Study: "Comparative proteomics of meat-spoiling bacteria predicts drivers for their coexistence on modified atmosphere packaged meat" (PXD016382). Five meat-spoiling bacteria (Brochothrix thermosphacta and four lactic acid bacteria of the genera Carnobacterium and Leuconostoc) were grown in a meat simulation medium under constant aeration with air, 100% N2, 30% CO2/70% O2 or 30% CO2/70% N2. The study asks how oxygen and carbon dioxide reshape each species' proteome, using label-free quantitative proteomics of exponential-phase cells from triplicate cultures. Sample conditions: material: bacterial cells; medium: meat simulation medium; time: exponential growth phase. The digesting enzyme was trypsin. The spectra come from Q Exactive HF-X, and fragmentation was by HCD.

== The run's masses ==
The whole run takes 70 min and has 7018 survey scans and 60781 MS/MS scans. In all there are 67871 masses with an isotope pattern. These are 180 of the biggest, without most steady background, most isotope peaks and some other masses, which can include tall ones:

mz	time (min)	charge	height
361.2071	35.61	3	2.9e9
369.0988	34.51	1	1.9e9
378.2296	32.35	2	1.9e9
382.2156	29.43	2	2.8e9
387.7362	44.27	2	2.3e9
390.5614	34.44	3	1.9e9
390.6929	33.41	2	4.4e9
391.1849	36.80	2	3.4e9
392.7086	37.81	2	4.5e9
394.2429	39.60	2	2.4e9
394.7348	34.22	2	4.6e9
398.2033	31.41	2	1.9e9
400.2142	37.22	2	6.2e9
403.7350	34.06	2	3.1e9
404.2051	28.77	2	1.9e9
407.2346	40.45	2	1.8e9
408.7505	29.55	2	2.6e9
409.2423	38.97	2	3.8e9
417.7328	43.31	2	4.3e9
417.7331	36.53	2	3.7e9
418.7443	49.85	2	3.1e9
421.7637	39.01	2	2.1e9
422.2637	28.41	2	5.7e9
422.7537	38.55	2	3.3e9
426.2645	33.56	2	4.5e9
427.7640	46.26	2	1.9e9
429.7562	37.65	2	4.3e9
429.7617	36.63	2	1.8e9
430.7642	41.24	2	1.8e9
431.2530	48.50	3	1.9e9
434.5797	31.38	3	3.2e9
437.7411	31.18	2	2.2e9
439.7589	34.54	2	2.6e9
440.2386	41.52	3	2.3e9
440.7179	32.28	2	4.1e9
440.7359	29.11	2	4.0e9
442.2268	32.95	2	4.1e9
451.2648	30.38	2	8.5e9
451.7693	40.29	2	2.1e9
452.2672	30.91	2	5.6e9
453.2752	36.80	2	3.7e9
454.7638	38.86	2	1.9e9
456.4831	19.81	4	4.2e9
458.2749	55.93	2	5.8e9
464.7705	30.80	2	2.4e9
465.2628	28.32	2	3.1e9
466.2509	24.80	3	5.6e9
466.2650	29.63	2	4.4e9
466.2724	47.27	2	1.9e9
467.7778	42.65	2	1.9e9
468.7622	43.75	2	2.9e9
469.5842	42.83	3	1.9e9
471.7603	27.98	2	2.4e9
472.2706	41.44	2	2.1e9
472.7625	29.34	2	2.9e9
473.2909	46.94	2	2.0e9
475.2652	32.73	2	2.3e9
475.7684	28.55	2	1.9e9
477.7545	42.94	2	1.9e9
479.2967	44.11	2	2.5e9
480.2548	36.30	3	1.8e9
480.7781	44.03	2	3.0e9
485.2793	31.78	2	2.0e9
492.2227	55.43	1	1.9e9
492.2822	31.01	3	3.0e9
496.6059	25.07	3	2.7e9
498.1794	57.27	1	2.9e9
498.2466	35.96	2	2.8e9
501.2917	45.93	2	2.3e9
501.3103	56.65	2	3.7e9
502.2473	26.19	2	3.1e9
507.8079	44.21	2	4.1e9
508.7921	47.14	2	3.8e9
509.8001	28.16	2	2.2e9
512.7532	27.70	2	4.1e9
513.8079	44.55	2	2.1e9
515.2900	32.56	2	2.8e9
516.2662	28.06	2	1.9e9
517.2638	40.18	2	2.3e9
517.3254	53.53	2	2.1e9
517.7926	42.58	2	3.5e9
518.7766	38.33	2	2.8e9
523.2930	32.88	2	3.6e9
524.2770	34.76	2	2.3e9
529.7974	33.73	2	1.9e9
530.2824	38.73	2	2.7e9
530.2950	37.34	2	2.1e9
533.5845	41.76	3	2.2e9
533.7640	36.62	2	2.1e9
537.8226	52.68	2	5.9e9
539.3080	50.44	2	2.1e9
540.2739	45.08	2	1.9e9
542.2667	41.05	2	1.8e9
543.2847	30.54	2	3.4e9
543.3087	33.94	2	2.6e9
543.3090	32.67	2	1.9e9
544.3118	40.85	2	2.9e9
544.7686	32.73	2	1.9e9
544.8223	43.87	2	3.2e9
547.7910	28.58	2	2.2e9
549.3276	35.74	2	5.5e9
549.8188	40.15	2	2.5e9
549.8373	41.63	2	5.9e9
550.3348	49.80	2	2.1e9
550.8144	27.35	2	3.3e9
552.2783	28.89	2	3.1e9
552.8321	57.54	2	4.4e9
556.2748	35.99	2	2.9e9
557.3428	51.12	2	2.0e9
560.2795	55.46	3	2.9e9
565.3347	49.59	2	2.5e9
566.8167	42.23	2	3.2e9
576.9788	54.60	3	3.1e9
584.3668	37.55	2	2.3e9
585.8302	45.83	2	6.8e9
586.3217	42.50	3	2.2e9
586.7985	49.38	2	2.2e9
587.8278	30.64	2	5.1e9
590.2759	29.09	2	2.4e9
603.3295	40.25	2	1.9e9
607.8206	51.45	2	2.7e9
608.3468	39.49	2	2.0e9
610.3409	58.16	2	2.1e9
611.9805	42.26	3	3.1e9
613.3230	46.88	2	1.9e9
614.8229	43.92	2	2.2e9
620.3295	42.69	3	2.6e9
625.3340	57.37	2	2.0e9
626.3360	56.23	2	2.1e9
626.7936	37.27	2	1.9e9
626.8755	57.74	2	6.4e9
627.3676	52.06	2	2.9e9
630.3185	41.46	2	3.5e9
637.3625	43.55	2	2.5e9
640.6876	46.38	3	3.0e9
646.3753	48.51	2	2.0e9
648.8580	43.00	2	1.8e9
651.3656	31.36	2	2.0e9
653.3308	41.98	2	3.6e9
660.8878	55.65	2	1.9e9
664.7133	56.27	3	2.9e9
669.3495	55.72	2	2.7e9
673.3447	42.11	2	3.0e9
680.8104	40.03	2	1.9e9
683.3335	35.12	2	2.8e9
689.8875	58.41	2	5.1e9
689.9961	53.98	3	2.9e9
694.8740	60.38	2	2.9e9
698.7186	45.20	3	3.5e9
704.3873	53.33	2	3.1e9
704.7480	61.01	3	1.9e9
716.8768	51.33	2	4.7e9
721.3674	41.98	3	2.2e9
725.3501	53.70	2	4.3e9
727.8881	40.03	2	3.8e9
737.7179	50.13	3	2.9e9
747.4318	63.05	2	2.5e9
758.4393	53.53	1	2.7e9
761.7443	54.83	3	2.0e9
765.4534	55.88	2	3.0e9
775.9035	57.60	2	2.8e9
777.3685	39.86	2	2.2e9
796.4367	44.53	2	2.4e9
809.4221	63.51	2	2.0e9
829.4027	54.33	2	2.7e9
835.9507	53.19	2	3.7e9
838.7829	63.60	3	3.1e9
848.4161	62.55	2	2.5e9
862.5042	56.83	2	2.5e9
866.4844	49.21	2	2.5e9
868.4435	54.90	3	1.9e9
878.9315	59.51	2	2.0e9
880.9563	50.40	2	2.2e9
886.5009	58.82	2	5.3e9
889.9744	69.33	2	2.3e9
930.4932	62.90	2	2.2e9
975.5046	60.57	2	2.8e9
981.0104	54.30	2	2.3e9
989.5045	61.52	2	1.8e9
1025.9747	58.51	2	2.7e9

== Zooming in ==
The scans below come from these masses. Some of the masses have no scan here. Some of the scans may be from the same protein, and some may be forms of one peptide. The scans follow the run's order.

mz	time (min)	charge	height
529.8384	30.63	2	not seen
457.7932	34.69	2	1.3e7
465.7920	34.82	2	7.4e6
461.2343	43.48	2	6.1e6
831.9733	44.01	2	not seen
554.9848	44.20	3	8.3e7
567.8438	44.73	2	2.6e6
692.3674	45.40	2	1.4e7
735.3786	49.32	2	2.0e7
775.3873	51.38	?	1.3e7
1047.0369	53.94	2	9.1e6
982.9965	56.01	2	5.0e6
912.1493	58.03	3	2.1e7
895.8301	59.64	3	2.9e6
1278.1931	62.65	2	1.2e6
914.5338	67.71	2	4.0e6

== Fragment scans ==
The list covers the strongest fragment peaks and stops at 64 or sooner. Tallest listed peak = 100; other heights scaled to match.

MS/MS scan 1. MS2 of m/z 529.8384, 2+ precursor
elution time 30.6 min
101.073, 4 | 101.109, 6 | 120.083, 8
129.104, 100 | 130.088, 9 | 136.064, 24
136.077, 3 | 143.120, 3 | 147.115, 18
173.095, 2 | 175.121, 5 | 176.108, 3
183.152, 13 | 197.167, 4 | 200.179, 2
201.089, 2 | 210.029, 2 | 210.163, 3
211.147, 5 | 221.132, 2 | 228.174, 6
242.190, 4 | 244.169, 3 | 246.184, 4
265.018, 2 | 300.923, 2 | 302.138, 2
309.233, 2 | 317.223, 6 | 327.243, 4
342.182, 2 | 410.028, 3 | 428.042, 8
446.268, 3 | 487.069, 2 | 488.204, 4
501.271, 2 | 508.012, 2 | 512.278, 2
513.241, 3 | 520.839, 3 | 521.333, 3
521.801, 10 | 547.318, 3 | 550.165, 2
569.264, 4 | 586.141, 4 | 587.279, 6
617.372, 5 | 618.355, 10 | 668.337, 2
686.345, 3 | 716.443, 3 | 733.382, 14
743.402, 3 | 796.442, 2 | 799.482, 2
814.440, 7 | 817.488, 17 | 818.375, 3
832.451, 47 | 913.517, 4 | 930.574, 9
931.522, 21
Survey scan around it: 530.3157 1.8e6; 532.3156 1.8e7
Fragment assignments:
ion	m/z
y1	147.115
y5	617.372
y6	716.443
y7	817.488
y8	930.574
b2	242.190
b7	799.482
y1-H2O	129.104
y1-NH3	130.088
a1	101.109
precursor-H2O(2+)	520.839
immonium Q	101.073
Ranked matches: {"KLTVTQQIK": 0.99}
From: 2-succinylbenzoate--CoA ligase (menE, A0ABM9V513)

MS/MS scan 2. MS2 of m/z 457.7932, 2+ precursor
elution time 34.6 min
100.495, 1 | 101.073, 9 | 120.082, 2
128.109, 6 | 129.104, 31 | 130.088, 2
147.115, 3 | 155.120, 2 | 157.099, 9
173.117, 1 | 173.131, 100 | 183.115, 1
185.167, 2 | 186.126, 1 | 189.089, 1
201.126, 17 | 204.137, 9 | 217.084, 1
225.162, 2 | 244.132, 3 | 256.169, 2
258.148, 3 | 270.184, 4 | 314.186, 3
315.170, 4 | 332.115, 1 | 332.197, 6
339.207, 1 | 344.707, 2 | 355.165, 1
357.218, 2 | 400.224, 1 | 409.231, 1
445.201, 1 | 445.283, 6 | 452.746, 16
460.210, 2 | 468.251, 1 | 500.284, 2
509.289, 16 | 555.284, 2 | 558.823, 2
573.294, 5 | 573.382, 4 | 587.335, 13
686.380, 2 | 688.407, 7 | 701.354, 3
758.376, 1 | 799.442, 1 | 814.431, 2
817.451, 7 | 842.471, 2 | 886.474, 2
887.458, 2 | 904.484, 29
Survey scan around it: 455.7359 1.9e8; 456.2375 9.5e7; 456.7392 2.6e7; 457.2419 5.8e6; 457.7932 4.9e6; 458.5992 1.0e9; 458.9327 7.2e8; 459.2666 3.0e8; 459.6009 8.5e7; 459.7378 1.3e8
Fragment assignments: -
Ranked matches: unidentified

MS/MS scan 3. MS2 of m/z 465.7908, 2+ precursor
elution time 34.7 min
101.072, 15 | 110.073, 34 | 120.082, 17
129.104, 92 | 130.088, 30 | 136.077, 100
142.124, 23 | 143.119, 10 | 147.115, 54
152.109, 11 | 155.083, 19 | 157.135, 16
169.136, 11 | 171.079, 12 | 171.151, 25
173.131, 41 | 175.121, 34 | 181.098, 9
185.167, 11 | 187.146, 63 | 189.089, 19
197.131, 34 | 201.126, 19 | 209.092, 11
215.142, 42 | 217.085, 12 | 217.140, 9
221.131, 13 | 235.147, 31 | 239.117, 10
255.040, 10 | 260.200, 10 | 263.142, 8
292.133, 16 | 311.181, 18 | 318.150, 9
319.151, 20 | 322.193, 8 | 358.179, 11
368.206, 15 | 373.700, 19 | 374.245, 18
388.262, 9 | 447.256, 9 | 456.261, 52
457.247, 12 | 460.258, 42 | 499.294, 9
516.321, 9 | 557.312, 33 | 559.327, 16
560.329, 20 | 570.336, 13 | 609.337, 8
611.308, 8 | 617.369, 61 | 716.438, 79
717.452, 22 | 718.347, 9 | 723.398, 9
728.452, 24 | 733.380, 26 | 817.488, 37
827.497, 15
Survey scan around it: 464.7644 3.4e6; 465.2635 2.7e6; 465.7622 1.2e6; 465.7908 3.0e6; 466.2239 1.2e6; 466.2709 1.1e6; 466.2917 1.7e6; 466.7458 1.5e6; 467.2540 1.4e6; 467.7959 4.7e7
Compared with scan 1, this peptide measures about 128.10 Da lighter. The peaks in common include that scan's y1, y5, y6 and y7.
Fragment assignments:
ion	m/z
y1	147.115
y2	260.200
y3	388.262
y4	516.321
y5	617.369
y6	716.438
y7	817.488
b2	215.142
y1-H2O	129.104
y1-NH3	130.088
y4-NH3	499.294
b2-H2O	197.131
a2	187.146
int. TQQ	358.179
int. VTQQ	457.247
immonium Q	101.072
Ranked matches: {"LTVTQQIK": 0.99}
From: 2-succinylbenzoate--CoA ligase (menE, A0ABM9V513)

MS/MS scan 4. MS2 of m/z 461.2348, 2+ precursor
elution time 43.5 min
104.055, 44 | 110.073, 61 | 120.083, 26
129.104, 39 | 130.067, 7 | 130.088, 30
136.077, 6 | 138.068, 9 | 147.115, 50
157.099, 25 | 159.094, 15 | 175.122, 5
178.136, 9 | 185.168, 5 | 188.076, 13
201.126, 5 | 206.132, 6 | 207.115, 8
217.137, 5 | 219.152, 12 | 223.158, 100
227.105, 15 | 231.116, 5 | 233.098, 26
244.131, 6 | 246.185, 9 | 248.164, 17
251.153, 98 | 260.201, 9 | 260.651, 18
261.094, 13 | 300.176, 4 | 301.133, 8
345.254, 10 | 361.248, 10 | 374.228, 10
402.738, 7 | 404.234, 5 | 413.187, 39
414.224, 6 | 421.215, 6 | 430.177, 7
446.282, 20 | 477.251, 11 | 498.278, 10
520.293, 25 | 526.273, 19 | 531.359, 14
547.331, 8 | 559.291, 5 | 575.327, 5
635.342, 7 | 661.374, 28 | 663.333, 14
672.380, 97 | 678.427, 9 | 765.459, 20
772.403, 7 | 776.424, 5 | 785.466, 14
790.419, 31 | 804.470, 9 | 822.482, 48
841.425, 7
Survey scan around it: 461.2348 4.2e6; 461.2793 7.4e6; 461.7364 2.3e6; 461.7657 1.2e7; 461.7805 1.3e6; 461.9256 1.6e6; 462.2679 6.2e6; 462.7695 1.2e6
Fragment assignments:
ion	m/z
y1	147.115
y2	248.164
y3	361.248
y4	547.331
y5	661.374
y6	790.419
b2	261.094
y1-H2O	129.104
y1-NH3	130.088
y6-H2O	772.403
a2	233.098
int. ENW	430.177
immonium M	104.055
immonium W	159.094
Ranked matches: {"MENWLTK": 0.99}
From: 2-succinylbenzoate--CoA ligase (menE, A0ABM9V513)
Another precursor seems to contribute: HLPEWLK [z=2] - b2 251.153, y2 260.201, y3 446.282, b4 477.251, y4 575.327, b5 663.333, y5 672.380, b6 776.424, y6 785.466

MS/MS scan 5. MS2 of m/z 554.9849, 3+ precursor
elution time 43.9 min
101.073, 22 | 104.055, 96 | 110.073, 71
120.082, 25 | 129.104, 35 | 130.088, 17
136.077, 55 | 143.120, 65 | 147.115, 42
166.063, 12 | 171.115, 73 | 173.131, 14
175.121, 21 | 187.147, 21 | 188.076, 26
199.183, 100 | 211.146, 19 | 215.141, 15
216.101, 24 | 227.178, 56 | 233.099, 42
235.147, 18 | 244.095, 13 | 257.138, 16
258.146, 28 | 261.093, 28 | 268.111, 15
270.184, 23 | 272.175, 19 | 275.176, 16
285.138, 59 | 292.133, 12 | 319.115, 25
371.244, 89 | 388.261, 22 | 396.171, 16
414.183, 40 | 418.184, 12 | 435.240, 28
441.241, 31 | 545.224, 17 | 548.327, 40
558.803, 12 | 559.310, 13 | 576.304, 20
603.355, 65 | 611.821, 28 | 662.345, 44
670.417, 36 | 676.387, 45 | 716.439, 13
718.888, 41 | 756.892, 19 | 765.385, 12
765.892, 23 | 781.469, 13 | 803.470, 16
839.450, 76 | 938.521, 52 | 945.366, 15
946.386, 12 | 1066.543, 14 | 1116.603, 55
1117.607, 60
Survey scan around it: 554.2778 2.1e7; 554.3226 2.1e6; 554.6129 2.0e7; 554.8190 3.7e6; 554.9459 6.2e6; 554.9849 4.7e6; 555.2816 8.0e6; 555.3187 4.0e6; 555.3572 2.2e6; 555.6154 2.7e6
Fragment assignments:
ion	m/z
y1	175.121
y3	371.244
y11(2+)	576.304
y12(2+)	611.821
y13(2+)	662.345
y14(2+)	718.888
b2	227.178
a2	199.183
int. GGT	216.101
immonium H	110.073
Ranked matches: {"IIITAGGTHEALDPVR": 0.90}
From: Coenzyme A biosynthesis bifunctional protein CoaBC (coaBC, A0ABS7V543)
Another precursor seems to contribute: AVVYQIYPR [z=2] - b2 171.115, b3 270.184, y2 272.175, y3 435.240, y4 548.327, y5 676.387, y6 839.450, y7 938.521

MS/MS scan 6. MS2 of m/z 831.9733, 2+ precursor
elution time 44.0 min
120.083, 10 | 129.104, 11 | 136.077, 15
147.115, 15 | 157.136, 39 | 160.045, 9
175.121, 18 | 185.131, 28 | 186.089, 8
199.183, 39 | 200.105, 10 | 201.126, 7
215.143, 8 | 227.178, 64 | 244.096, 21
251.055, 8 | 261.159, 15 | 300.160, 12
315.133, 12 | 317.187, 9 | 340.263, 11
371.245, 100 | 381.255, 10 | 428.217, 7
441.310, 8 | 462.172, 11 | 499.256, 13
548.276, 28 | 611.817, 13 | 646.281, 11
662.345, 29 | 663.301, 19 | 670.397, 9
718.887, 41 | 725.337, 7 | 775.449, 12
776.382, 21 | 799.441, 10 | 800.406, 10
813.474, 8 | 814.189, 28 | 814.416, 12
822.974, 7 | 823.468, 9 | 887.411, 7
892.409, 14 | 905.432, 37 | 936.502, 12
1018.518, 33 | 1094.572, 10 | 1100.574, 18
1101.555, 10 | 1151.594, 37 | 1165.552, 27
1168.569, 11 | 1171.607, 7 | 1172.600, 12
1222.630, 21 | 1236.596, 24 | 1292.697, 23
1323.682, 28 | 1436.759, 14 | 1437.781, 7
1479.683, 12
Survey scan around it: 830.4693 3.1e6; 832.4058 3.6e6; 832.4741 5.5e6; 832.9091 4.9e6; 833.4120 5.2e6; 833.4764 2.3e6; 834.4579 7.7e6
The same neutral mass as scan 5, at another charge and at about the same time. Recurring here: scan 5's b2, y1, y3, y12(2+), y13(2+) and y14(2+).
Fragment assignments:
ion	m/z
y1	175.121
y3	371.245
y6	670.397
y7	799.441
y8	936.502
y10	1094.572
y11	1151.594
y12	1222.630
y12(2+)	611.817
y13	1323.682
y13(2+)	662.345
y14	1436.759
y14(2+)	718.887
b2	227.178
b3	340.263
b4	441.310
b13	1292.697
a2	199.183
precursor-H2O(2+)	822.974
int. AGG	186.089
int. IT	215.143
Ranked matches: {"IIITAGGTHEALDPVR": 0.99}
From: Coenzyme A biosynthesis bifunctional protein CoaBC (coaBC, A0ABS7V543)
Another precursor seems to contribute: AIDQAM[+15.9949]IELDGTENK [z=2] - y1 147.115, b2 185.131, y2 261.159, b3 300.160, b4 428.217, b5 499.256, y5 548.276, y6 663.301, y8 905.432, y9 1018.518, y10 1165.552, y11 1236.596, y13 1479.683

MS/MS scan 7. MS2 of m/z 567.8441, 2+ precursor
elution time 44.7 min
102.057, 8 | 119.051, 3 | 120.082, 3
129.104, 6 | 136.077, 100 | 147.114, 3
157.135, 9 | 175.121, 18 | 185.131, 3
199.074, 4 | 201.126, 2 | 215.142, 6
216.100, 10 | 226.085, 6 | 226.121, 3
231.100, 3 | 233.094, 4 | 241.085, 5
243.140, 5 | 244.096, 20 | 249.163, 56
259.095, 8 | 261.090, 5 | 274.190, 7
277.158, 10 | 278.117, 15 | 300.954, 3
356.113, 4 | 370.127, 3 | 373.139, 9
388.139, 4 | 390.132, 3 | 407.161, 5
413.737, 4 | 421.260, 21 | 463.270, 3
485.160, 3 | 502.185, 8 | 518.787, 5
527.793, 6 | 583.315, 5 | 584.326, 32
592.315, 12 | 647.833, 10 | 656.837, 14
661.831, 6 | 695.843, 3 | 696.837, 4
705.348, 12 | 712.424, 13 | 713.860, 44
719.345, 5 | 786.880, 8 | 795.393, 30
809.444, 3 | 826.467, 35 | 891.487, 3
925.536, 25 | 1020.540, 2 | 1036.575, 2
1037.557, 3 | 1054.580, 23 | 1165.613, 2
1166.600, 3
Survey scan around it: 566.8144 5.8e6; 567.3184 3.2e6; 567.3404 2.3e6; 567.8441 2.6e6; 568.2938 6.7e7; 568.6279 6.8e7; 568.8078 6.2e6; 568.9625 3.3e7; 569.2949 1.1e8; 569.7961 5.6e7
Fragment assignments: -
Ranked matches: not identified

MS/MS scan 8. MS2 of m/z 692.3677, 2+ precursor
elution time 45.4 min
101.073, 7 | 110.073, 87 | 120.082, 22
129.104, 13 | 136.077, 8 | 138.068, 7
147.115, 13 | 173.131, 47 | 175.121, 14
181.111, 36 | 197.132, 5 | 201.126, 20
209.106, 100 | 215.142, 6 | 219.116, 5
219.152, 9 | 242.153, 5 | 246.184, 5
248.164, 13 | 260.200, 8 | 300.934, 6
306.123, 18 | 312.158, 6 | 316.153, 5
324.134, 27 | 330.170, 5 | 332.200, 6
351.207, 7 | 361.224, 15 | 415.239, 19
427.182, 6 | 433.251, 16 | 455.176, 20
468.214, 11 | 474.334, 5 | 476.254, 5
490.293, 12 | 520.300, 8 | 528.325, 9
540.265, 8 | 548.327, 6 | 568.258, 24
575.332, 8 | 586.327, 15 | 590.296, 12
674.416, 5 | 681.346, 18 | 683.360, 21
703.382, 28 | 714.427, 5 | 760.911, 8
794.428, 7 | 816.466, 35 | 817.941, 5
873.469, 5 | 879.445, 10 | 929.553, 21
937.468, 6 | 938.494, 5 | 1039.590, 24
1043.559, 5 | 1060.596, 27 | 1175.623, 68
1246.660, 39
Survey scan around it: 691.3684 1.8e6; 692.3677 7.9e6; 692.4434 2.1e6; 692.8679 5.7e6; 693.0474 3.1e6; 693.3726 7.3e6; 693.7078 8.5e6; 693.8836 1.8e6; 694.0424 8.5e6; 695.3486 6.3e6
Fragment assignments:
ion	m/z
y1	175.121
y3	361.224
y4	476.254
y5	590.296
y6	703.382
y7	816.466
y8	929.553
y9	1060.596
y10	1175.623
y11	1246.660
b2	209.106
b3	324.134
b4	455.176
b5	568.258
b6	681.346
b7	794.428
y9-NH3	1043.559
b3-H2O	306.123
a2	181.111
a4	427.182
a5	540.265
precursor-H2O(2+)	683.360
immonium H	110.073
Ranked matches: {"HADMLIINDVSR": 0.99}
From: Coenzyme A biosynthesis bifunctional protein CoaBC (coaBC, A0ABS7V543)

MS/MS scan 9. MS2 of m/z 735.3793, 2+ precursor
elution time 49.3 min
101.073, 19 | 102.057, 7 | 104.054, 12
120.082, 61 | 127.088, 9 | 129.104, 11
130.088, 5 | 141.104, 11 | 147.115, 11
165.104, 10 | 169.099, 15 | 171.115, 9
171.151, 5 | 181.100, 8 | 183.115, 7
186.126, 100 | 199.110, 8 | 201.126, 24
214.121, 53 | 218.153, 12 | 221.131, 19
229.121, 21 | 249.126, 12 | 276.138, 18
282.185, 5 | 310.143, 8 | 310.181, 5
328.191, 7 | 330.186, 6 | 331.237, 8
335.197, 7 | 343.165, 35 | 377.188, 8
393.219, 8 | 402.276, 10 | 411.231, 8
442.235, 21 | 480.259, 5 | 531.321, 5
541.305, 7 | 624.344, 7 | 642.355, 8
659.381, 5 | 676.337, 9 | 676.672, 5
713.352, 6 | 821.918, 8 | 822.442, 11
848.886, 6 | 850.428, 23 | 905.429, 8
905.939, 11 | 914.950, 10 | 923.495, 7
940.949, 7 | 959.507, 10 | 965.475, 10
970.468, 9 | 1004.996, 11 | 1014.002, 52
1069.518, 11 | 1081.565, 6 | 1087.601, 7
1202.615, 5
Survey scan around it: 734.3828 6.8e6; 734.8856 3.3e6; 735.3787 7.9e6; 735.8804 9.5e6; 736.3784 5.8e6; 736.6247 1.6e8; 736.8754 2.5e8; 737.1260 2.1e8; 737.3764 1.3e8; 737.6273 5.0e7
Fragment assignments:
ion	m/z
y1	147.115
y3	335.197
y8	923.495
y10	1081.565
y1-NH3	130.088
a2	129.104
immonium E	102.057
immonium M	104.054
immonium F	120.082
Ranked matches: {"VGMTSAAQEFITSK": 0.90}
From: Coenzyme A biosynthesis bifunctional protein CoaBC (coaBC, A0ABS7V543)

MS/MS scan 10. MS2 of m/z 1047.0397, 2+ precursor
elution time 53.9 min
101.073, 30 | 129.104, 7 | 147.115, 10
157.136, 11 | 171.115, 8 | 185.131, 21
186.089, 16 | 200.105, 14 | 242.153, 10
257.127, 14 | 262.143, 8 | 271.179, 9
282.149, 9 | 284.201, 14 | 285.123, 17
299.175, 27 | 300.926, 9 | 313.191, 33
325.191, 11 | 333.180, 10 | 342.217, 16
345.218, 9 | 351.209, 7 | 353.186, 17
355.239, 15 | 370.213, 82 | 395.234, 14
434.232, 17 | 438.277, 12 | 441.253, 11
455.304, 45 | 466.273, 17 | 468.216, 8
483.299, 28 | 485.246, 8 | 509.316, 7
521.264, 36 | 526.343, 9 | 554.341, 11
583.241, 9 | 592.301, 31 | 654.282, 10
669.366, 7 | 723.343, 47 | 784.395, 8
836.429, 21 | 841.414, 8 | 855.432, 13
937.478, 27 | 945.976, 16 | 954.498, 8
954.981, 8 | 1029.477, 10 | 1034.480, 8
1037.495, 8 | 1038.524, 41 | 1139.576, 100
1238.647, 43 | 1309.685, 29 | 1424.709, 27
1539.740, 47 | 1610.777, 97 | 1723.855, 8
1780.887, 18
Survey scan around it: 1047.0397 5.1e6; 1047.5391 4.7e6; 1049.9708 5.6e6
Fragment assignments:
ion	m/z
y1	147.115
y2	262.143
y3	333.180
y4	434.232
y5	521.264
y6	592.301
y7	723.343
y8	836.429
y9	937.478
y10	1038.524
y11	1139.576
y12	1238.647
y13	1309.685
y14	1424.709
y15	1539.740
y16	1610.777
y17	1723.855
y18	1780.887
y19(2+)	954.981
b2	185.131
b3	313.191
b4	370.213
b5	483.299
b6	554.341
b7	669.366
b8	784.395
b9	855.432
b10	954.498
y1-H2O	129.104
y19-H2O(2+)	945.976
b4-NH3	353.186
b5-NH3	466.273
a2	157.136
a4	342.217
a5	455.304
a6	526.343
int. GI	171.115
int. QG	186.089
int. AQ	200.105
int. GIA	242.153
int. AQG	257.127
int. QGI	299.175
immonium Q	101.073
Ranked matches: {"LAQGIADDAVTTTIMASTADK": 0.99}
From: Coenzyme A biosynthesis bifunctional protein CoaBC (coaBC, A0ABS7V543)

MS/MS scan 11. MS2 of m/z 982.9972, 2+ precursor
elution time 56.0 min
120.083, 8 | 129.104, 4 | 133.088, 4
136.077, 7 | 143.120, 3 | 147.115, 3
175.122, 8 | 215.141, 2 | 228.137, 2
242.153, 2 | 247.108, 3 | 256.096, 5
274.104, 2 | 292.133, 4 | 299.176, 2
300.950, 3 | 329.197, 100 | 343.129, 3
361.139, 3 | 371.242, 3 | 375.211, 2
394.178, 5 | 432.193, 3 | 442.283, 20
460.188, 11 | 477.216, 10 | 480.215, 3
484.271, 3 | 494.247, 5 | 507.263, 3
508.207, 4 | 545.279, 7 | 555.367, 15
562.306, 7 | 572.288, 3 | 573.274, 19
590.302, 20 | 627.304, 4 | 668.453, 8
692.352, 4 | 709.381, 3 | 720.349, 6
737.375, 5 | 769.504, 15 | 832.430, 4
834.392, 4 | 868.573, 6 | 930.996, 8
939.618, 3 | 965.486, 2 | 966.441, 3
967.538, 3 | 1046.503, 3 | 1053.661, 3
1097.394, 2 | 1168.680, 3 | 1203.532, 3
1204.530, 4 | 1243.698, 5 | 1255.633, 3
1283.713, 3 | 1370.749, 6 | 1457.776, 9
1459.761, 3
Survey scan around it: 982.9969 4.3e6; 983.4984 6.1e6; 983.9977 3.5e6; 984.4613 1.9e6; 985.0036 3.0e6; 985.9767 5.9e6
Fragment assignments:
ion	m/z
y1	175.122
y3	329.197
y4	442.283
y5	555.367
y6	668.453
y7	769.504
y8	868.573
y9	939.618
y10	1053.661
y11	1168.680
y12	1283.713
y13	1370.749
y14	1457.776
b4	361.139
b5	508.207
b4-H2O	343.129
a5	480.215
int. TI	215.141
int. DTG-H2O	256.096
int. DTG	274.104
int. GFS	292.133
immonium F	120.083
Ranked matches: {"SDTGFSSDDNAVTILIPGR": 0.99}
From: Coenzyme A biosynthesis bifunctional protein CoaBC (coaBC, A0ABS7V543)

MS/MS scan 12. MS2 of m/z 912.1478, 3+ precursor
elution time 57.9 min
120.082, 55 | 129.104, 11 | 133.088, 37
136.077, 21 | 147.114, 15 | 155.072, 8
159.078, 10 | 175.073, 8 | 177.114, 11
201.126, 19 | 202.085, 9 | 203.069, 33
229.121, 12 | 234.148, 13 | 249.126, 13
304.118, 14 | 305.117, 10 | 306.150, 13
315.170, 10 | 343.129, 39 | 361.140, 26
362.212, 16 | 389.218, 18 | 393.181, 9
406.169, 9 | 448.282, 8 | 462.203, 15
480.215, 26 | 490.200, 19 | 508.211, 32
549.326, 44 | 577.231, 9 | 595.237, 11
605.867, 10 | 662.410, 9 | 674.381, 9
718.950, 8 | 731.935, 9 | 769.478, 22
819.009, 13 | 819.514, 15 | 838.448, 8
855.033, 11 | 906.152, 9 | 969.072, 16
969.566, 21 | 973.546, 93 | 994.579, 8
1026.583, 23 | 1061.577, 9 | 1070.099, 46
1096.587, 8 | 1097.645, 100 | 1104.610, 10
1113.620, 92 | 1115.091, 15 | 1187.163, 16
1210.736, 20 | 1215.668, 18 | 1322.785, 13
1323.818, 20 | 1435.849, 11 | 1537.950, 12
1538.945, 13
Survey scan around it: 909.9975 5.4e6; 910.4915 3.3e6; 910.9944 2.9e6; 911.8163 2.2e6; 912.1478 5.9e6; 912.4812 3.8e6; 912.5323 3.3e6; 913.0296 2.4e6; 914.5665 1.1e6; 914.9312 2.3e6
Fragment assignments:
ion	m/z
y1	147.114
y2	234.148
y4	448.282
y6	674.381
y10	1097.645
y10(2+)	549.326
y11	1210.736
y11(2+)	605.867
y12	1323.818
y12(2+)	662.410
y13(2+)	718.950
y14	1537.950
y14(2+)	769.478
y15(2+)	819.009
y18(2+)	969.072
y19(2+)	1026.583
y20(2+)	1070.099
y21(2+)	1113.620
y22(2+)	1187.163
y23(2+)	1215.668
b2	203.069
b3	304.118
b4	361.140
b5	508.211
b6	595.237
y1-H2O	129.104
y20-NH3(2+)	1061.577
y21-H2O(2+)	1104.610
b4-H2O	343.129
b5-H2O	490.200
b6-H2O	577.231
a2	175.073
a5	480.215
int. TG	159.078
int. VT	201.126
int. TGF	306.150
int. TGFS	393.181
immonium F	120.082
y15(2+)+i	819.514
y18(2+)+i	969.566
y14+i	1538.945
Ranked matches: {"SDTGFSSDDNAVTILIPGRLPETLSK via the M+1 peak": 0.99}
From: Coenzyme A biosynthesis bifunctional protein CoaBC (coaBC, A0ABS7V543)

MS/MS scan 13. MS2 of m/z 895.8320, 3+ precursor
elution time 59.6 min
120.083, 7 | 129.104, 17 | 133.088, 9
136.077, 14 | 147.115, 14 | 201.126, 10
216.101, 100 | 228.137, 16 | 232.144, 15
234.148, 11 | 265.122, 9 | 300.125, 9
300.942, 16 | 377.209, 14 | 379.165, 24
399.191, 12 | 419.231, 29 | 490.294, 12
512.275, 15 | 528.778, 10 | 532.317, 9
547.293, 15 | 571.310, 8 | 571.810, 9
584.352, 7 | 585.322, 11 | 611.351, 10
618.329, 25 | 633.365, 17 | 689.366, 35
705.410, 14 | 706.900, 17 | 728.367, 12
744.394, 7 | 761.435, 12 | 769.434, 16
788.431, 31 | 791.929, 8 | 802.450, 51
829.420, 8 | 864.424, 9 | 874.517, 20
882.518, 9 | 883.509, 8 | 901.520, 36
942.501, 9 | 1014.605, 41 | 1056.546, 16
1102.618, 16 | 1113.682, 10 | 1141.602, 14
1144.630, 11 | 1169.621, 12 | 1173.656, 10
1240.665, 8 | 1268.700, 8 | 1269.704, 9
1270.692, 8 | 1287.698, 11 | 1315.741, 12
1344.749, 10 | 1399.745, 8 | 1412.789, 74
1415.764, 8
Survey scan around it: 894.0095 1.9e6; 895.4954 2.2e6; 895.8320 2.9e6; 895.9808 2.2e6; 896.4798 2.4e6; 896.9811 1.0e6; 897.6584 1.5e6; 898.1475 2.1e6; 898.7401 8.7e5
Fragment assignments:
ion	m/z
y1	147.115
y2	234.148
y4	419.231
y5	532.317
y6	633.365
y7	761.435
y8	874.517
y10	1102.618
y11	1173.656
y12	1287.698
y13	1415.764
b7	728.367
b8	829.420
b9	942.501
b10	1056.546
b10(2+)	528.778
b11	1169.621
b11(2+)	585.322
b12	1268.700
y1-H2O	129.104
y7-NH3	744.394
y12-H2O	1269.704
y12-NH3	1270.692
b2-H2O(2+)	120.083
Ranked matches: {"KQADDGLTLNLVQNADILQTIGQSK via the M+2 peak": 0.99}
From: Coenzyme A biosynthesis bifunctional protein CoaBC (coaBC, A0ABS7V543)

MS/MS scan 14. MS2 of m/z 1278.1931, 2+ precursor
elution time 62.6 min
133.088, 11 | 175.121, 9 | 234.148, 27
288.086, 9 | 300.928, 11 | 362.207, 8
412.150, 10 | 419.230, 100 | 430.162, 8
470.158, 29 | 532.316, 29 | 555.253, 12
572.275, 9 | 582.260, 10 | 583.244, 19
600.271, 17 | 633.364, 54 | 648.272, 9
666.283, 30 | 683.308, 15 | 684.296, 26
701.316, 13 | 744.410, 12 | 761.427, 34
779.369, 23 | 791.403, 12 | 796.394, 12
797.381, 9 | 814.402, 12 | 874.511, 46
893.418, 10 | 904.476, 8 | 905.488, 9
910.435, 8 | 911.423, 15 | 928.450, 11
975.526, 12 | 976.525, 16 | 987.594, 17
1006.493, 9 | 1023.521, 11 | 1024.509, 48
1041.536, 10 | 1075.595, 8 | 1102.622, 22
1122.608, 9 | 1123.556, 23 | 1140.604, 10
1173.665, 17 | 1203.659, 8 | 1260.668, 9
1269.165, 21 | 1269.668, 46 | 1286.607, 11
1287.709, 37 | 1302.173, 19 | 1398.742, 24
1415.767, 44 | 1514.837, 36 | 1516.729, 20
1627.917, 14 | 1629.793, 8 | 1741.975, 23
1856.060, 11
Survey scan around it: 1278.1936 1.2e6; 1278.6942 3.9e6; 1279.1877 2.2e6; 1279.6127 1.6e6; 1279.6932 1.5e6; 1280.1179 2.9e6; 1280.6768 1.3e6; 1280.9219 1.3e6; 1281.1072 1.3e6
Fragment assignments:
ion	m/z
y2	234.148
y3	362.207
y4	419.230
y5	532.316
y6	633.364
y7	761.427
y8	874.511
y9	987.594
y10	1102.622
y11	1173.665
y12	1287.709
y13	1415.767
y14	1514.837
y15	1627.917
y16	1741.975
b4	430.162
b6	600.271
b7	701.316
b8	814.402
b9	928.450
b10	1041.536
b11	1140.604
y13-NH3	1398.742
b4-H2O	412.150
b5-NH3	470.158
b6-H2O	582.260
b6-NH3	583.244
b7-H2O	683.308
b7-NH3	684.296
b8-H2O	796.394
b8-NH3	797.381
b9-H2O	910.435
b9-NH3	911.423
b10-H2O	1023.521
b10-NH3	1024.509
a6	572.275
precursor-NH3(2+)	1269.668
int. DDG	288.086
Ranked matches: {"QADDGLTLNLVQNADILQTIGQSK": 0.90}
From: Coenzyme A biosynthesis bifunctional protein CoaBC (coaBC, A0ABS7V543)

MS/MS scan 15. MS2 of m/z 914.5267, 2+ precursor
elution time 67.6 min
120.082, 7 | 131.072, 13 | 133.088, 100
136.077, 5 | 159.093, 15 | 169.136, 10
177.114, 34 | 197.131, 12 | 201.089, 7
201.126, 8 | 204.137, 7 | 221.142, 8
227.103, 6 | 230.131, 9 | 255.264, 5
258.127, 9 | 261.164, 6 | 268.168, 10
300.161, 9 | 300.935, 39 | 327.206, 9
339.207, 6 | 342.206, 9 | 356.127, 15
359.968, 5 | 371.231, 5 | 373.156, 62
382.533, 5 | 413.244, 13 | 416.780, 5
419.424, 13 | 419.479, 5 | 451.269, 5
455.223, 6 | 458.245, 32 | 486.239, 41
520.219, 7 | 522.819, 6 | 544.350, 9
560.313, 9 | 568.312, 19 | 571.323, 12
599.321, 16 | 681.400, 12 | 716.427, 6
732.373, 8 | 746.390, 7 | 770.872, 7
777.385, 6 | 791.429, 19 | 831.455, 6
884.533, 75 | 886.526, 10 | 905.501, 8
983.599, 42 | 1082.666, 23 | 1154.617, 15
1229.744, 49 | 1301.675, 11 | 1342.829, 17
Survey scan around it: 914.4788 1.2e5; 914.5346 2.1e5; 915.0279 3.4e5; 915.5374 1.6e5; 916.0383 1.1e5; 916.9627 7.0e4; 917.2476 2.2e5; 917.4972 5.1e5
Fragment assignments:
ion	m/z
y2	204.137
y5	544.350
y7	716.427
y9	884.533
y10	983.599
y11	1082.666
y12	1229.744
y13	1342.829
b2	258.127
b3	373.156
b4	486.239
b5	599.321
b6	746.390
a2	230.131
a4	458.245
int. VP-CO	169.136
int. VP	197.131
int. IF	261.164
int. VPA	268.168
int. ADI	300.161
int. DII	342.206
int. ADII	413.244
int. PATANL	568.312
immonium F	120.082
immonium W	159.093
Ranked matches: {"WADIIFVVPATANLIGK": 0.90}
From: Coenzyme A biosynthesis bifunctional protein CoaBC (coaBC, A0ABS7V543)

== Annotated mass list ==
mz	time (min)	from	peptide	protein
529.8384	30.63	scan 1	KLTVTQQIK	menE
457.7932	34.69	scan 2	unassigned	-
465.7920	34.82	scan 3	LTVTQQIK	menE
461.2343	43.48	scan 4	MENWLTK	menE
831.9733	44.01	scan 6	IIITAGGTHEALDPVR	coaBC
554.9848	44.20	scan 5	IIITAGGTHEALDPVR	coaBC
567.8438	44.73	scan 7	unassigned	-
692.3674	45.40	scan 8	HADMLIINDVSR	coaBC
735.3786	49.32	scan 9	VGMTSAAQEFITSK	coaBC
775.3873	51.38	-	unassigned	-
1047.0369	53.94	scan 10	LAQGIADDAVTTTIMASTADK	coaBC
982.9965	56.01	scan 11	SDTGFSSDDNAVTILIPGR	coaBC
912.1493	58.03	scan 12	SDTGFSSDDNAVTILIPGRLPETLSK via the M+1 peak	coaBC
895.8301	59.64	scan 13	KQADDGLTLNLVQNADILQTIGQSK via the M+2 peak	coaBC
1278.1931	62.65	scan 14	QADDGLTLNLVQNADILQTIGQSK	coaBC
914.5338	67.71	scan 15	WADIIFVVPATANLIGK	coaBC

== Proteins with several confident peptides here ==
- Scans 1, 3 and 4: 3 peptides of 2-succinylbenzoate--CoA ligase (menE, A0ABM9V513). These scans cover residues 1-7 and 108-116 of its 479 residues.
- Scans 5, 6, 8, 9, 10, 11, 12, 13, 14 and 15: 9 peptides of Coenzyme A biosynthesis bifunctional protein CoaBC (coaBC, A0ABS7V543). These scans cover residues 36-49, 79-116, 190-205, 290-314 and 342-379 of its 397 residues.